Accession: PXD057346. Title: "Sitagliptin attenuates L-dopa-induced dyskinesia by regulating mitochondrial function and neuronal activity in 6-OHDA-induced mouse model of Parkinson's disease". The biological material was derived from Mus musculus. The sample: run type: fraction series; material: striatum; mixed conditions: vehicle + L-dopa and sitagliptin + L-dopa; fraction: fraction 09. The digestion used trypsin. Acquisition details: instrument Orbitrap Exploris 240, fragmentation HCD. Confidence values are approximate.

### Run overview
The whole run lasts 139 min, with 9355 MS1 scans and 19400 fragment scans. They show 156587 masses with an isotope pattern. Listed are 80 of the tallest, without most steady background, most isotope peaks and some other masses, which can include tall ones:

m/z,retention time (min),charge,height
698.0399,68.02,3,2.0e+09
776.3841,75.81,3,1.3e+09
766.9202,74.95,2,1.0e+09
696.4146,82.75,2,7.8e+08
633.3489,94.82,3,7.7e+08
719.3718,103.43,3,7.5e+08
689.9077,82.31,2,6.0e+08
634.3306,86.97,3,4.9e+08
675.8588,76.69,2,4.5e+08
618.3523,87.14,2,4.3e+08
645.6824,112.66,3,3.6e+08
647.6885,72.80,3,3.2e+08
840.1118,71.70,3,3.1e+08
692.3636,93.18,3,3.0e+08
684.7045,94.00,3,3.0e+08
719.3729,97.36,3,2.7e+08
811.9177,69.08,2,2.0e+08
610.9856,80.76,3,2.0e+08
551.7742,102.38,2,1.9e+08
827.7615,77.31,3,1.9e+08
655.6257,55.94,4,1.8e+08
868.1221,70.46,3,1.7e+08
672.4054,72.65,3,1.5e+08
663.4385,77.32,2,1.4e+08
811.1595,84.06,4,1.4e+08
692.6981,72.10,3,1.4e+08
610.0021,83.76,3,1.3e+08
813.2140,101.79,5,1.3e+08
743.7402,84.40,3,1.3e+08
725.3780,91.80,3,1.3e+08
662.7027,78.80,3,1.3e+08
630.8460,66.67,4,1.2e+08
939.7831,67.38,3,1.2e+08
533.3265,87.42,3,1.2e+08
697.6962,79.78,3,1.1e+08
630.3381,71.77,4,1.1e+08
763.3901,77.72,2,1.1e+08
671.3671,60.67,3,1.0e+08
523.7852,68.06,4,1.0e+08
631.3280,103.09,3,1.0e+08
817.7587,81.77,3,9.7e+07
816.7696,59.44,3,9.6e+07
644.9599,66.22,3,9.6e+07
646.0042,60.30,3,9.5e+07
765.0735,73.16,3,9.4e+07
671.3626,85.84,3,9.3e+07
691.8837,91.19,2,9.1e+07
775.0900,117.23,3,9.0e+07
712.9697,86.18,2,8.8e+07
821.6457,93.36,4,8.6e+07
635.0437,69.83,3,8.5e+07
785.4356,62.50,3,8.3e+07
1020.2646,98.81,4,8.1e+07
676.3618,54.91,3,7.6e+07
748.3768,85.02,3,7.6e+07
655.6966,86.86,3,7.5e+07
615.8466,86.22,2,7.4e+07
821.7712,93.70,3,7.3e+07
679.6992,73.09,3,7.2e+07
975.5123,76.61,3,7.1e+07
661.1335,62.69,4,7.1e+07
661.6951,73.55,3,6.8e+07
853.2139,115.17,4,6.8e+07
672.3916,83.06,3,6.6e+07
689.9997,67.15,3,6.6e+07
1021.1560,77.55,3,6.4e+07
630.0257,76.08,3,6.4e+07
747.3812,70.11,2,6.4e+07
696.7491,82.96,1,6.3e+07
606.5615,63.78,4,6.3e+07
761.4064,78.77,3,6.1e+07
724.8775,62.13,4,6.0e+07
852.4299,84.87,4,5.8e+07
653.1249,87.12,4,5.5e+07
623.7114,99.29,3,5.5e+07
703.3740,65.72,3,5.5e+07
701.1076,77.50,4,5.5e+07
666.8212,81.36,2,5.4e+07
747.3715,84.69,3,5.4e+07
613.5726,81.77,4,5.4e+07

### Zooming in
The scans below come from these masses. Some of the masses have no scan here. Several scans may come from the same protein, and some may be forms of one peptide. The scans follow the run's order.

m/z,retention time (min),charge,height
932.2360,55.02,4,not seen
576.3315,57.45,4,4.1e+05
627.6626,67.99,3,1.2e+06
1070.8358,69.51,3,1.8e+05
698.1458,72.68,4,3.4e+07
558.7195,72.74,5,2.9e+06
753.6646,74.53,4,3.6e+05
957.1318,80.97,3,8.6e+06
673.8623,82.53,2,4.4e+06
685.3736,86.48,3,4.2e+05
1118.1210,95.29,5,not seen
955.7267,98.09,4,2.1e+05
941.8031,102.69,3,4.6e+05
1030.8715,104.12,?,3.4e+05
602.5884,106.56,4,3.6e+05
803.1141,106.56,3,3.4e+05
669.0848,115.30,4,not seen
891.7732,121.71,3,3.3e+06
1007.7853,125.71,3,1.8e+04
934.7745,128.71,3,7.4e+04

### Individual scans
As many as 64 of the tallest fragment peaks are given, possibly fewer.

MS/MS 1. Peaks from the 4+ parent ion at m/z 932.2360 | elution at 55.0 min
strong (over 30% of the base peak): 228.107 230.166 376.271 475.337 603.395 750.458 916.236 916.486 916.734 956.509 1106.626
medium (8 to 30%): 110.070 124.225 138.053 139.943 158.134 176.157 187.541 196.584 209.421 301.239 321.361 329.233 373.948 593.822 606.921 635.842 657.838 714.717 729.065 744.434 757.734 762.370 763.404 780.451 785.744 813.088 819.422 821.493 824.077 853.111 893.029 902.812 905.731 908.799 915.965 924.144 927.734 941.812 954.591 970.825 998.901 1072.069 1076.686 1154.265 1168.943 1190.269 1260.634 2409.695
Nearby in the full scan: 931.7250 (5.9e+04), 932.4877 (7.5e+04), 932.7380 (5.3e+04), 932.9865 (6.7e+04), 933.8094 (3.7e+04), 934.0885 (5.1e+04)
Top hit: [+229.1629]-VTVTNPDTGRYVHK[+229.1629]DETM[+15.9949]TPSTAFQVK[+229.1629]
Estimated confidence: probable
Lower-ranked matches: none found
Peak annotations:
  916.486 parent-CH4SO 4+ 13C
  230.166 intact tag
  376.271 y1
  916.734 parent-CH4SO 4+ 13C2
  1106.626 y8
  956.509 b7
  603.395 y3
  475.337 y2
  916.236 parent-CH4SO 4+
  750.458 y4
  744.434 b5
  714.717 b15 3+
  110.070 Imm-H
  329.233 b1
  757.734 b16 3+
  635.842 b10 2+
  821.493 y5
  301.239 a1
  819.422 y17 3+
  924.144 y20 3+
  927.734 parent-H2O 4+

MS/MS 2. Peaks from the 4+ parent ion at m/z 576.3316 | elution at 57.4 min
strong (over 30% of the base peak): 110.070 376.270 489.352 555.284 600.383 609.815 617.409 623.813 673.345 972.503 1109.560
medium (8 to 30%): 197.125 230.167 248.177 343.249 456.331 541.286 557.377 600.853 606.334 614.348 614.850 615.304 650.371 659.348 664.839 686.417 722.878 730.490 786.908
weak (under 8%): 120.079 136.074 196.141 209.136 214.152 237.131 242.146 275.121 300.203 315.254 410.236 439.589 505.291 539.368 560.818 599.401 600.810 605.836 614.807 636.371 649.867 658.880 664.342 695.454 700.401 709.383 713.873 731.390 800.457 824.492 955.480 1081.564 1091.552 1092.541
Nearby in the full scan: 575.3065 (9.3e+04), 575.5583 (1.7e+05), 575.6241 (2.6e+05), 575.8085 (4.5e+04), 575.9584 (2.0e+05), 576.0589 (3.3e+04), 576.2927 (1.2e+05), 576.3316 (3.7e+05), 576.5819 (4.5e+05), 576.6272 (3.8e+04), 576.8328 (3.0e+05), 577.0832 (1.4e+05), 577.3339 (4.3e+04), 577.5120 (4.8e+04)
Top hit: [+229.1629]-IITENGDHHVVQLQLK[+229.1629]
Estimated confidence: confident
Lower-ranked matches: none found
Peak annotations:
  110.070 Imm-H
  489.352 y2
  623.813 b9 2+
  376.270 y1
  972.503 b7
  1109.560 b8
  673.345 b10 2+
  555.284 b8 2+
  600.383 y3-NH3
  617.409 y3
  230.167 intact tag
  722.878 b11 2+
  456.331 b2
  686.417 b4
  343.249 b1
  730.490 y4
  786.908 b12 2+
  557.377 b3
  615.304 b9-NH3 2+
  664.839 b10-NH3 2+
  1081.564 a8
  614.807 b9-H2O 2+
  237.131 int(HV)
  315.254 a1
  209.136 int(HV-CO)
  1091.552 b8-H2O
  1092.541 b8-NH3
  664.342 b10-H2O 2+
  599.401 y3-H2O
  275.121 int(HH)
  242.146 int(QL)
  539.368 b3-H2O
  214.152 int(QL-CO)
  955.480 b7-NH3
  800.457 b5
  713.873 b11-H2O 2+

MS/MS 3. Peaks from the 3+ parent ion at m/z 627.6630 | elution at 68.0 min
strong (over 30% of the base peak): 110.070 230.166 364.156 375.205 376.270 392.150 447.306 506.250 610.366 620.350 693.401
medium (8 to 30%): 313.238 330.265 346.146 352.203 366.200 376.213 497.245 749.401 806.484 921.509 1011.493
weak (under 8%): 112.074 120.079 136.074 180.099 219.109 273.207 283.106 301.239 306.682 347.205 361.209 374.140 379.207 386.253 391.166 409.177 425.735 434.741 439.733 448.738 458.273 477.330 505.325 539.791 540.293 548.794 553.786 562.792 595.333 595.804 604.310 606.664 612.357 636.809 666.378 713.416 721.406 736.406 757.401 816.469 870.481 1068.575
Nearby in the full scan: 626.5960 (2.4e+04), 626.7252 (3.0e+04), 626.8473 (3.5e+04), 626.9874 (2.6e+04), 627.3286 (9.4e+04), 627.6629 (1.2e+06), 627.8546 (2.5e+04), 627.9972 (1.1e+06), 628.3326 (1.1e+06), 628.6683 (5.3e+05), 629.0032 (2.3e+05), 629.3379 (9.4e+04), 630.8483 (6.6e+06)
Top hit: [+229.1629]-GVNSFQVYM[+15.9949]AYK[+229.1629]
Estimated confidence: probable
Lower-ranked matches: [+229.1629]-GVNSFQVYM[+15.9949]YAK[+229.1629] - unlikely
Peak annotations (best match):
  230.166 intact tag
  610.366 y3
  693.401 y4-CH4SO
  376.270 y1
  136.074 Imm-Y
  379.207 y4 2+
  120.079 Imm-F
  757.401 y4
  386.253 b2
  347.205 y4-CH4SO 2+

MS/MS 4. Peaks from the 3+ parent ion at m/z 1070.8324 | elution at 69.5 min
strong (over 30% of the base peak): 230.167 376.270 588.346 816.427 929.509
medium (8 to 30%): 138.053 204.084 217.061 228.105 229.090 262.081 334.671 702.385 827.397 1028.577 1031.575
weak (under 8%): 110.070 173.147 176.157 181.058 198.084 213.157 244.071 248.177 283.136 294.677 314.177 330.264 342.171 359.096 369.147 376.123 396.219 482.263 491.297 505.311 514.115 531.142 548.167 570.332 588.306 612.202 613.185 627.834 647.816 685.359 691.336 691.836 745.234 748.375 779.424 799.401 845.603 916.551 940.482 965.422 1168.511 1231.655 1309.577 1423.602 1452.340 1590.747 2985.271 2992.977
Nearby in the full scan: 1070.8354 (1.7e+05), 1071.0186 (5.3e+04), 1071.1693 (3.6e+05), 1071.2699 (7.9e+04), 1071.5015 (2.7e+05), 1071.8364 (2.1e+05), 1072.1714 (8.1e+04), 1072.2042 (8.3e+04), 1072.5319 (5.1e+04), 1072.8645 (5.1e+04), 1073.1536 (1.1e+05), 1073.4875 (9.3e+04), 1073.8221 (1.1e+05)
Top hit: M[+15.9949]NNGDVDLTNDRYSMVGGNLVINNPDK[+229.1629]
Estimated confidence: probable
Lower-ranked matches: none found
Peak annotations:
  588.346 y3
  376.270 y1
  230.167 intact tag
  816.427 y5
  929.509 y6
  702.385 y4
  262.081 b2
  229.090 int(NN)
  1028.577 y7
  376.123 b3
  198.084 b2-CH4SO
  799.401 y5-NH3
  531.142 b5-NH3
  342.171 int(INN)
  294.677 y3 2+
  359.096 b3-NH3
  570.332 y3-H2O
  685.359 y4-NH3
  369.147 b4-CH4SO
  491.297 y2
  244.071 b2-H2O
  745.234 b7-NH3
  548.167 b5
  213.157 int(LV)

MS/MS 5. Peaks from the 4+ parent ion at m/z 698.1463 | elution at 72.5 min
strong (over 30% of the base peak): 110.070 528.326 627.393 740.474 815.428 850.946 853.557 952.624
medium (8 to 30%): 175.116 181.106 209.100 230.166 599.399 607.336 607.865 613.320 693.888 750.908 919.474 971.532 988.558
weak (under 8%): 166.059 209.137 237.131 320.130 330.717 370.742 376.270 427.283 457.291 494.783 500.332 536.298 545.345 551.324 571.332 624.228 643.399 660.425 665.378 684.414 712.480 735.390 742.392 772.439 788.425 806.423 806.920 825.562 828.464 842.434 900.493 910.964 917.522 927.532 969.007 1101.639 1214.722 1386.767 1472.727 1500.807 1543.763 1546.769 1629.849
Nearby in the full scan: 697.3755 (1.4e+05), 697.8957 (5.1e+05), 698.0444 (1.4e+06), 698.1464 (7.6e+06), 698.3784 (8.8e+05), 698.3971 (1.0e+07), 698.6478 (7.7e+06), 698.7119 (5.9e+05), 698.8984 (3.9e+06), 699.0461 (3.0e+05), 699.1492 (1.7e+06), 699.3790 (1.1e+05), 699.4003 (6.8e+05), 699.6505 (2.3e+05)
Top hit: [+229.1629]-GLGAVILVHAENGDLIAQEQK[+229.1629]R
Estimated confidence: confident
Lower-ranked matches: none found
Peak annotations:
  627.393 b5
  110.070 Imm-H
  740.474 b6
  853.557 b7
  850.946 y13 2+
  528.326 b4
  815.428 y12 2+
  952.624 b8
  919.474 y14 2+
  607.865 y8 2+
  750.908 y11 2+
  988.558 y6
  209.100 int(HA)
  613.320 y14 3+
  693.888 y10 2+
  599.399 a5
  230.166 intact tag
  181.106 int(HA-CO)
  175.116 y1
  971.532 y6-NH3
  806.920 y12-NH3 2+
  788.425 b14 2+
  237.131 int(VH)
  1101.639 y7
  969.007 y15 2+
  545.345 b9 2+
  1214.722 y8
  806.423 y12-H2O 2+
  660.425 y3
  842.434 y13-NH3 2+
  917.522 y5
  910.964 y14-NH3 2+
  712.480 a6
  457.291 b3
  500.332 a4
  494.783 y6 2+
  900.493 y5-NH3
  772.439 y4-NH3
  1629.849 y12
  1500.807 y11
  1386.767 y10
  551.324 y7 2+
  643.399 y3-NH3
  742.392 y11-NH3 2+
  330.717 y3 2+
  209.137 int(VH-CO)
  825.562 a7
  665.378 y9 2+

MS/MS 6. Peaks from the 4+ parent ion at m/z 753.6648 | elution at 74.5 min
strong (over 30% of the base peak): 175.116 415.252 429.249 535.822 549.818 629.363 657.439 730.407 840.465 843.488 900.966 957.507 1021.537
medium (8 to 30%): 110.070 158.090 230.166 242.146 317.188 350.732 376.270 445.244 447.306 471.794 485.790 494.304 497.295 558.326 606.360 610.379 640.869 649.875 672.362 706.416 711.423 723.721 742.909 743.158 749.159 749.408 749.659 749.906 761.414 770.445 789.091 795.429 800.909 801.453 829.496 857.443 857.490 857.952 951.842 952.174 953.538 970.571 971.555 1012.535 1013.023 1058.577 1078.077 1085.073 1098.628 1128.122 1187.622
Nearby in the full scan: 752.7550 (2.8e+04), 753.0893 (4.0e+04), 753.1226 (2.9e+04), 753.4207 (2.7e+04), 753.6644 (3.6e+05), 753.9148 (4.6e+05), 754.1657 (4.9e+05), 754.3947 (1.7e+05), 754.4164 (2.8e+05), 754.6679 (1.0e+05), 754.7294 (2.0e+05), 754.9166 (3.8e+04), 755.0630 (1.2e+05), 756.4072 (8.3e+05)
Top hit: [+229.1629]-RQLTELQLSLQERESQLTALQAAR
Estimated confidence: confident
Lower-ranked matches: none found
Peak annotations:
  549.818 b7 2+
  900.966 y16 2+
  957.507 y17 2+
  429.249 b5 2+
  730.407 y7
  1021.537 y18 2+
  175.116 y1
  629.363 y6
  840.465 b5-NH3
  843.488 y8
  649.875 b9 2+
  749.659 parent-NH3 4+ 13C
  485.790 b6 2+
  857.490 b5
  1098.628 b7
  558.326 y5
  445.244 y4
  606.360 b8 2+
  970.571 b6
  640.869 b9-H2O 2+
  1058.577 y10
  672.362 y12 2+
  1013.023 y18-NH3 2+
  497.295 b2-NH3
  242.146 int(QL)
  1078.077 y19 2+
  749.906 parent-NH3 4+ 13C2
  800.909 y14 2+
  749.408 parent-NH3 4+
  1187.622 y11
  723.721 b16 3+
  610.379 b3-NH3
  230.166 intact tag
  158.090 y1-NH3
  749.159 parent-H2O 4+
  971.555 y9
  711.423 b4-NH3
  953.538 y9-H2O
  770.445 b11 2+
  829.496 a5
  1012.535 b15-NH3 2+
  706.416 b10 2+
  317.188 y3
  761.414 b17 3+
  1085.073 b16 2+

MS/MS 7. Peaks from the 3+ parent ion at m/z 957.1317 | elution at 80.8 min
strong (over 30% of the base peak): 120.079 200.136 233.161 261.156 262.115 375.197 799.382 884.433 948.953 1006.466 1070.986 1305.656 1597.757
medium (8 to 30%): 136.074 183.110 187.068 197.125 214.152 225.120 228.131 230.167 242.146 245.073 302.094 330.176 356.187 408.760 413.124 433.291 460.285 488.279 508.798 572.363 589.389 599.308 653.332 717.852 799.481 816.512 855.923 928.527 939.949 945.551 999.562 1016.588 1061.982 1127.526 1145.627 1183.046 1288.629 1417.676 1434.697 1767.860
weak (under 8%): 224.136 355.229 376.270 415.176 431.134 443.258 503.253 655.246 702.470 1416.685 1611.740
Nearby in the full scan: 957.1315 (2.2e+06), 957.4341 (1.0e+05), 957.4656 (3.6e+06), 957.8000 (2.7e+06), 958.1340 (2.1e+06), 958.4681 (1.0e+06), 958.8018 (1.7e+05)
Top hit: IFNIQLEDEGLYEC[+57.0215]EAENIRGK[+229.1629]
Estimated confidence: confident
Lower-ranked matches: none found
Peak annotations:
  375.197 b3
  261.156 b2
  233.161 a2
  884.433 y13 2+
  262.115 int(FN)
  200.136 int(NI-CO)
  120.079 Imm-F
  799.382 y11 2+
  948.953 y14 2+
  1070.986 y16 2+
  1597.757 y11
  1006.466 y15 2+
  1305.656 y9
  1434.697 y10
  230.167 intact tag
  433.291 y2
  1016.588 y7
  653.332 y9 2+
  242.146 int(IQ)
  1127.526 y17 2+
  717.852 y10 2+
  302.094 int(DEG)
  816.512 y5
  228.131 int(NI)
  1183.046 y18-NH3 2+
  508.798 y7 2+
  214.152 int(IQ-CO)
  136.074 Imm-Y
  939.949 y14-H2O 2+
  356.187 int(NIQ)
  245.073 int(ED)
  1145.627 y8
  799.481 y5-NH3
  572.363 y3-NH3
  488.279 b4
  460.285 a4
  855.923 y12 2+
  945.551 y6
  1061.982 y16-H2O 2+
  589.389 y3
  408.760 y5 2+
  999.562 y7-NH3
  1417.676 b12-H2O
  1767.860 y13
  1288.629 y9-NH3
  187.068 int(EG)
  599.308 b5-NH3
  928.527 y6-NH3
  376.270 y1
  503.253 int(FNIQ)
  702.470 y4
  431.134 int(EDEG)
  1416.685 y10-H2O
  355.229 int(IQL)
  415.176 int(DEGL)

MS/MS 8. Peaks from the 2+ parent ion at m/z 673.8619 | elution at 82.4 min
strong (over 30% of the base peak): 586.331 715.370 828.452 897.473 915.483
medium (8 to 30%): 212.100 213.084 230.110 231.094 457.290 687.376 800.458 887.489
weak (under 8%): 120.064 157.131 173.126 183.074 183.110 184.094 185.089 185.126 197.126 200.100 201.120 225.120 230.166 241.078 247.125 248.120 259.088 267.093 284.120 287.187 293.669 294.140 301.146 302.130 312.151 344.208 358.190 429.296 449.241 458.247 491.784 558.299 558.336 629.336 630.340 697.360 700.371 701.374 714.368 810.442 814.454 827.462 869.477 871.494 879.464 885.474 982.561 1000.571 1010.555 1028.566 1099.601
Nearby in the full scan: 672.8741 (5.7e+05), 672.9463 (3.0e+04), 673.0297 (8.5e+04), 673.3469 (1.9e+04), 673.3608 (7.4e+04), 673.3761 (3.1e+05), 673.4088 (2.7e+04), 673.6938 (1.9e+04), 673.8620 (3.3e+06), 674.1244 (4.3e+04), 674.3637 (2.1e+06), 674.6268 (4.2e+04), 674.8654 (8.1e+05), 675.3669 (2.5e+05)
Top hit: [+229.1629]-GGLEELSLAQT
Estimated confidence: confident
Lower-ranked matches: none found
Peak annotations:
  715.370 b5
  897.473 b7-H2O
  915.483 b7
  586.331 b4
  828.452 b6
  230.110 y2-H2O
  457.290 b3
  687.376 a5
  231.094 y2-NH3
  887.489 a7
  800.458 a6
  200.100 int(AQ)
  1028.566 b8
  1010.555 b8-H2O
  558.336 a4
  429.296 a3
  1000.571 a8
  201.120 int(LS)
  301.146 y3-H2O
  120.064 y1
  183.110 int(LS-H2O)
  230.166 intact tag
  173.126 int(LS-CO)
  1099.601 b9
  344.208 b2
  248.120 y2
  697.360 b5-H2O
  302.130 y3-NH3
  185.126 int(LA)
  157.131 int(LA-CO)
  241.078 int(EE-H2O)
  287.187 b1
  259.088 int(EE)
  810.442 b6-H2O

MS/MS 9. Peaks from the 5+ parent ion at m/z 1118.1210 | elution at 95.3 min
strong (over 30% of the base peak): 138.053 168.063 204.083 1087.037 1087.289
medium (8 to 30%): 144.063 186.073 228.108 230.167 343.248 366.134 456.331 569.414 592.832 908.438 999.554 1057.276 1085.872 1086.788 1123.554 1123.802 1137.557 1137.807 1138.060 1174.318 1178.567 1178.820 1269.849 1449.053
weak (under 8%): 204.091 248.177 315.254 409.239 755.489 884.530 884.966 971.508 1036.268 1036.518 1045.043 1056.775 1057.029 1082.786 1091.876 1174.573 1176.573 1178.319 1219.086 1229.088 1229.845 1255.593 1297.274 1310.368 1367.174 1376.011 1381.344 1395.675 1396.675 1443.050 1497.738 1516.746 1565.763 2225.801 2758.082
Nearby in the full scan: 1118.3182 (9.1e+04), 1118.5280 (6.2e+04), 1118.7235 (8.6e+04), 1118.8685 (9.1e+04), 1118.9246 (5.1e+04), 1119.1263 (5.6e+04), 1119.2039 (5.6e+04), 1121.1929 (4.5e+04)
Top hit: [+229.1629]-ILIWEDGSLEINNITRNDGGIYTC[+57.0215]FAENNRGK[+229.1629] carrying about 1444 Da of N-glycan of unsettled composition, taking the precursor as the M+1 isotope peak
Estimated confidence: probable
Lower-ranked matches: none found
Peak annotations:
  204.083 HexNAc
  138.053 HexNAc fragment
  1087.037 Y1 4+ 13C
  168.063 HexNAc-2H2O
  1087.289 Y1 4+ 13C2
  186.073 HexNAc-H2O
  1138.060 Y2 4+ 13C2
  908.438 y14 2+
  1137.807 Y2 4+ 13C
  569.414 b3
  456.331 b2
  230.167 intact tag
  343.248 b1
  144.063 HexNAc fragment
  366.134 HexHexNAc
  999.554 b6
  1086.788 Y1 4+
  1137.557 Y2 4+
  315.254 a1
  755.489 b4
  884.530 b5
  409.239 y5 2+

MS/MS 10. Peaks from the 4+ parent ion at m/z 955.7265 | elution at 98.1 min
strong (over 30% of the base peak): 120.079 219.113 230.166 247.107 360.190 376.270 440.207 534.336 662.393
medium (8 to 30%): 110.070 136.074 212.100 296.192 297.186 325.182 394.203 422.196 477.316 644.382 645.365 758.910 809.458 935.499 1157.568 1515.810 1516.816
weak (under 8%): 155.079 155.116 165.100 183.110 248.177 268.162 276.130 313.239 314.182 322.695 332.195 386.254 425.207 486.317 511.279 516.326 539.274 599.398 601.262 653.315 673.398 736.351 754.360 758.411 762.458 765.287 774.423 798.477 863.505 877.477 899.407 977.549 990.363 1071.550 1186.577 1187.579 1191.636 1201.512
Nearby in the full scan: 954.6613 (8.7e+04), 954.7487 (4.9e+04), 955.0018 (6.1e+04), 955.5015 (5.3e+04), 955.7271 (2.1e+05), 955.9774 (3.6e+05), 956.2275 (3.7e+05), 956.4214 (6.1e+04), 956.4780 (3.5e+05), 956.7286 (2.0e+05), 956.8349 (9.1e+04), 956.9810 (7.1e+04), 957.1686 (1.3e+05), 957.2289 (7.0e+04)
Top hit: M[+15.9949]VIPGGIDVNTYLQK[+229.1629]PSQGMTSADDFFQGTK[+229.1629]
Estimated confidence: probable
Lower-ranked matches: none found
Peak annotations:
  534.336 y3
  120.079 Imm-F
  219.113 a2
  360.190 b3
  247.107 b2
  662.393 y4
  230.166 intact tag
  376.270 y1
  440.207 int(PGGID)
  477.316 y2
  809.458 y5
  645.365 y4-NH3
  296.192 b3-CH4SO
  136.074 Imm-Y
  212.100 int(PGG)
  325.182 int(IPGG)
  644.382 y4-H2O
  599.398 int(LQK[+229.1629])
  516.326 y3-H2O
  486.317 int(QK[+229.1629])
  268.162 int(IPG)
  539.274 int(PGGIDV)
  322.695 y4-H2O 2+
  183.110 b2-CH4SO
  332.195 a3
  762.458 int(YLQK[+229.1629])
  1071.550 y7
  155.079 int(PG)
  1187.579 y8 13C
  1186.577 y8
  276.130 int(FQ)

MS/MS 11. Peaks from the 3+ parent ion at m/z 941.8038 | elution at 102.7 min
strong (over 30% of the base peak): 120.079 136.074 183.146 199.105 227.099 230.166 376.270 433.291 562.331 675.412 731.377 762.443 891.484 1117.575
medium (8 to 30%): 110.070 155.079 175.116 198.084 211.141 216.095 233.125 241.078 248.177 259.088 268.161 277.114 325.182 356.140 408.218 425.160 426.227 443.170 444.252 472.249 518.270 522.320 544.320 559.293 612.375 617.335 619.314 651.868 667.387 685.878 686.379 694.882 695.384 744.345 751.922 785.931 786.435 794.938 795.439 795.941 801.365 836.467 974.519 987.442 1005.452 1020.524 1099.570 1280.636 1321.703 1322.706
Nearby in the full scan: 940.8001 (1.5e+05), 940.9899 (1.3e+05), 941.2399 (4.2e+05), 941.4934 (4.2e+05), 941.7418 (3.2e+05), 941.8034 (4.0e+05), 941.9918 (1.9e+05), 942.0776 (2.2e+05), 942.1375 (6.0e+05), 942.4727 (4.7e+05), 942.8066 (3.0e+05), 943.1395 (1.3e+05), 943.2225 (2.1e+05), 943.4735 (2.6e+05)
Top hit: GFGPIFEEQPINTIYPEESLEGK[+229.1629]
Estimated confidence: confident
Lower-ranked matches: none found
Peak annotations:
  433.291 y2
  562.331 y3
  1117.575 y8
  230.166 intact tag
  227.099 int(PE)
  120.079 Imm-F
  762.443 y5
  136.074 Imm-Y
  376.270 y1
  183.146 int(PI-CO)
  891.484 y6
  675.412 y4
  199.105 int(PE-CO)
  356.140 int(PEE)
  1280.636 y9
  1020.524 y7
  325.182 int(PIN)
  1005.452 b9
  211.141 int(PI)
  198.084 int(NT-H2O)
  744.345 int(PIFEEQ)
  426.227 int(PINT)
  443.170 int(PEES)
  216.095 int(NT)
  444.252 a5
  472.249 b5
  559.293 y8 2+
  155.079 int(GP)
  259.088 int(EE)
  544.320 y3-H2O
  268.161 int(GPI)
  241.078 int(EE-H2O)
  1099.570 y8-H2O
  277.114 int(FE)
  987.442 b9-H2O
  619.314 b6

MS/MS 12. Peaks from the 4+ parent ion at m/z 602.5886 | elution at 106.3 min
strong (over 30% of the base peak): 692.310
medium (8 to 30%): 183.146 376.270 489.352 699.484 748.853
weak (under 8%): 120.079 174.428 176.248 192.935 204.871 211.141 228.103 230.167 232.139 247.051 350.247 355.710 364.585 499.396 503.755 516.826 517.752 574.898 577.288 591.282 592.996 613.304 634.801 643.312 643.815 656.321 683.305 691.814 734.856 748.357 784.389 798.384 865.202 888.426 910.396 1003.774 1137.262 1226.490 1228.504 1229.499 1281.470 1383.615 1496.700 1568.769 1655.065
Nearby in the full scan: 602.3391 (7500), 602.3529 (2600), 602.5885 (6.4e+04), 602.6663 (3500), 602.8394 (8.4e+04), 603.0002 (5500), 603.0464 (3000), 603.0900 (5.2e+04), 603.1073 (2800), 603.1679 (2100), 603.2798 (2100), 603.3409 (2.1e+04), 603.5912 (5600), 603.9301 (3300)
Top hit: [+229.1629]-EDRFQEFSDIVIPLIK[+229.1629]
Estimated confidence: confident
Lower-ranked matches: none found
Peak annotations:
  692.310 b9 2+
  699.484 y4
  489.352 y2
  376.270 y1
  183.146 int(IP-CO)
  748.853 b10 2+
  1383.615 b9
  230.167 intact tag
  798.384 b11 2+
  211.141 int(IP)
  120.079 Imm-F
  350.247 y4 2+
  517.752 b6 2+
  683.305 b9-H2O 2+
  634.801 b8 2+
  1496.700 b10
  613.304 b3-NH3
  888.426 b5-NH3
  591.282 b7 2+

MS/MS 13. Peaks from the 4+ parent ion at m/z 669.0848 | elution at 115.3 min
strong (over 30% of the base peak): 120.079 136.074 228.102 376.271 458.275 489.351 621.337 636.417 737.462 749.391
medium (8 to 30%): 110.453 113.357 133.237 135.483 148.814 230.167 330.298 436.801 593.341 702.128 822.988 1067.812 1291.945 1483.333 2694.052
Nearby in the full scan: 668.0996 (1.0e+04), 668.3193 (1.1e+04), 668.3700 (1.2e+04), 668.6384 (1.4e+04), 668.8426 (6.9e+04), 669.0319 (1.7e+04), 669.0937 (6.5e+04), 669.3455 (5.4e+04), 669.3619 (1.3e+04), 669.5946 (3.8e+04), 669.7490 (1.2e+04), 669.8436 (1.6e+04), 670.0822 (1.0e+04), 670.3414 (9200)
Top hit: [+229.1629]-DLYQM[+15.9949]SDSQLYEAFTFLK[+229.1629]
Estimated confidence: probable
Lower-ranked matches: none found
Peak annotations:
  120.079 Imm-F
  489.351 y2
  376.271 y1
  749.391 b4
  621.337 b3
  136.074 Imm-Y
  636.417 y3
  458.275 b2
  737.462 y4
  230.167 intact tag
  593.341 a3

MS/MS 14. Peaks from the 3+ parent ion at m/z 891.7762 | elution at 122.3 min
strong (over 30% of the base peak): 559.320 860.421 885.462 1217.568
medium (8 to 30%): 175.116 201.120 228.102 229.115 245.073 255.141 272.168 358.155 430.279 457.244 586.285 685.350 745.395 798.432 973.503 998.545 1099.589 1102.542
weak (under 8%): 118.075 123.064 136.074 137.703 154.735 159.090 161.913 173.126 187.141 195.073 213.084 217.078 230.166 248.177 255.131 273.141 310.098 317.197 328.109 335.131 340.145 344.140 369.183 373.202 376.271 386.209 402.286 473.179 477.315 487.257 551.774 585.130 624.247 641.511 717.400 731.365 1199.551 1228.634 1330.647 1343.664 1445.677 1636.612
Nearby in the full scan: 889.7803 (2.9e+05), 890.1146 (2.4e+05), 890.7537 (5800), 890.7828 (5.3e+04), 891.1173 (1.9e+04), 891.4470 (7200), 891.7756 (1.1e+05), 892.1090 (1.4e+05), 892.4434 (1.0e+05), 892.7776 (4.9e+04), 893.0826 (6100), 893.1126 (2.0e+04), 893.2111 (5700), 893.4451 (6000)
Top hit: [+229.1629]-SIEWDLEDLDETISIVEANPR
Estimated confidence: confident
Lower-ranked matches: none found
Peak annotations:
  860.421 b5
  885.462 y8
  1217.568 b8
  559.320 b3
  685.350 y6
  973.503 b6
  586.285 y5
  457.244 y4
  798.432 y7
  998.545 y9
  255.141 y2-NH3
  745.395 b4
  1102.542 b7
  201.120 int(IS)
  229.115 int(DL)
  272.168 y2
  1099.589 y10
  358.155 int(DLE)
  245.073 int(ED)
  430.279 b2
  175.116 y1
  386.209 y3
  1445.677 b10
  230.166 intact tag
  1343.664 y12
  369.183 y3-NH3
  1228.634 y11
  717.400 a4
  1330.647 b9
  317.197 b1
  340.145 int(DLE-H2O)
  173.126 int(IS-CO)
  402.286 a2
  1199.551 b8-H2O
  159.090 Imm-W
  473.179 int(DLED)
  217.078 int(ED-CO)
  344.140 int(DLD)

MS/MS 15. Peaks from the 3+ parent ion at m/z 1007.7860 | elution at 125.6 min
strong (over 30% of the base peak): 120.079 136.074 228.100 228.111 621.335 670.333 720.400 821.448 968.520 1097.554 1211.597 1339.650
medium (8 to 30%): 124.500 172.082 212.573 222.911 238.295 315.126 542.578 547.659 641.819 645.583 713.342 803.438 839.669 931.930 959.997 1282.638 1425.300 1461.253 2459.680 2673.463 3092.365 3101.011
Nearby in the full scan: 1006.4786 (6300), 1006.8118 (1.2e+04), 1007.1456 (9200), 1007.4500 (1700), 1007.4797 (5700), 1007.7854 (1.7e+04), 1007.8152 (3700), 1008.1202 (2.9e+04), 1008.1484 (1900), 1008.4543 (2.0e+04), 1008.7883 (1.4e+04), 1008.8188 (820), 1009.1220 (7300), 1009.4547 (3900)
Top hit: [+229.1629]-LYDVTFENAGMYQC[+57.0215]IAENAYGSIY
Estimated confidence: probable
Lower-ranked matches: none found
Peak annotations:
  720.400 b4
  136.074 Imm-Y
  821.448 b5
  621.335 b3
  120.079 Imm-F
  1339.650 b10
  968.520 b6
  1211.597 b8
  1097.554 b7
  1282.638 b9
  803.438 b5-H2O
  315.126 int(ENA)

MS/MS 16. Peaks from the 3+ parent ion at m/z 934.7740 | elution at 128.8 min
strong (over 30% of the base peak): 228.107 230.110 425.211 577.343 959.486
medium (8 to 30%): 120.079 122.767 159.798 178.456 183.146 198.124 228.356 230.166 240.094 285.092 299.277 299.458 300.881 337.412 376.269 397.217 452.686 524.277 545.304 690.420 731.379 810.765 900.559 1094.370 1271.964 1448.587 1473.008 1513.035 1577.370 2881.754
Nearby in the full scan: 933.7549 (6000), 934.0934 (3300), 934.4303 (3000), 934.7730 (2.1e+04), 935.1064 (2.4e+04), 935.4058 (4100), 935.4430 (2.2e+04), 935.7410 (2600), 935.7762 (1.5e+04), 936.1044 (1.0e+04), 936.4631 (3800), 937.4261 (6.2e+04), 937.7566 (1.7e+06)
Top hit: unassigned

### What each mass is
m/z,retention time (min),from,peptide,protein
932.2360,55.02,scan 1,[+229.1629]-VTVTNPDTGRYVHK[+229.1629]DETM[+15.9949]TPSTAFQVK[+229.1629],Cntn1
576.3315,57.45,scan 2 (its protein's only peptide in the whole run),[+229.1629]-IITENGDHHVVQLQLK[+229.1629],Plxna4 (rests on one peptide)
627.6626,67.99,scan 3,[+229.1629]-GVNSFQVYM[+15.9949]AYK[+229.1629],Crmp1
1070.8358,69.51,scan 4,M[+15.9949]NNGDVDLTNDRYSMVGGNLVINNPDK[+229.1629],Cntn1
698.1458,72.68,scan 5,[+229.1629]-GLGAVILVHAENGDLIAQEQK[+229.1629]R,Crmp1
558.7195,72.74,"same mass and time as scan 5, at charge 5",[+229.1629]-GLGAVILVHAENGDLIAQEQK[+229.1629]R,Crmp1
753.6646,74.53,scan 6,[+229.1629]-RQLTELQLSLQERESQLTALQAAR,Cit
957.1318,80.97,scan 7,IFNIQLEDEGLYEC[+57.0215]EAENIRGK[+229.1629],Cntn1
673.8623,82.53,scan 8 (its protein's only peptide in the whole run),[+229.1629]-GGLEELSLAQT,Clcn7 (rests on one peptide)
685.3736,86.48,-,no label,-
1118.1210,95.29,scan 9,"[+229.1629]-ILIWEDGSLEINNITRNDGGIYTC[+57.0215]FAENNRGK[+229.1629] plus an N-glycan near 1444 Da; its composition is open, taking the precursor as the M+1 isotope peak",Cntn1
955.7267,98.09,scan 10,M[+15.9949]VIPGGIDVNTYLQK[+229.1629]PSQGMTSADDFFQGTK[+229.1629],Crmp1
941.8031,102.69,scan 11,GFGPIFEEQPINTIYPEESLEGK[+229.1629],Cntn1
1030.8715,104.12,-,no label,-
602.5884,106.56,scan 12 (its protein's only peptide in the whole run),[+229.1629]-EDRFQEFSDIVIPLIK[+229.1629],Ecpas (rests on one peptide)
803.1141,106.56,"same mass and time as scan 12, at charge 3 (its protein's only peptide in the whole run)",[+229.1629]-EDRFQEFSDIVIPLIK[+229.1629],Ecpas (rests on one peptide)
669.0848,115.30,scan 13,[+229.1629]-DLYQM[+15.9949]SDSQLYEAFTFLK[+229.1629],Crmp1
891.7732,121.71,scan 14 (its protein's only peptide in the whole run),[+229.1629]-SIEWDLEDLDETISIVEANPR,Stx6 (rests on one peptide)
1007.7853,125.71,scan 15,[+229.1629]-LYDVTFENAGMYQC[+57.0215]IAENAYGSIY,Cntn1
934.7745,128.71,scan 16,no label,-

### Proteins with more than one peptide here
- Scans 1, 4, 7, 9, 11 and 15: 6 peptides of Contactin-1 (Cntn1, P12960). These scans cover residues 38-60, 79-105, 297-318, 378-401, 461-492 and 759-785 of its 1020 residues.
- Scans 3, 5, 10 and 13: 4 peptides of Dihydropyrimidinase-related protein 1 (Crmp1, P97427). These scans cover residues 64-94 and 160-211 of its 572 residues.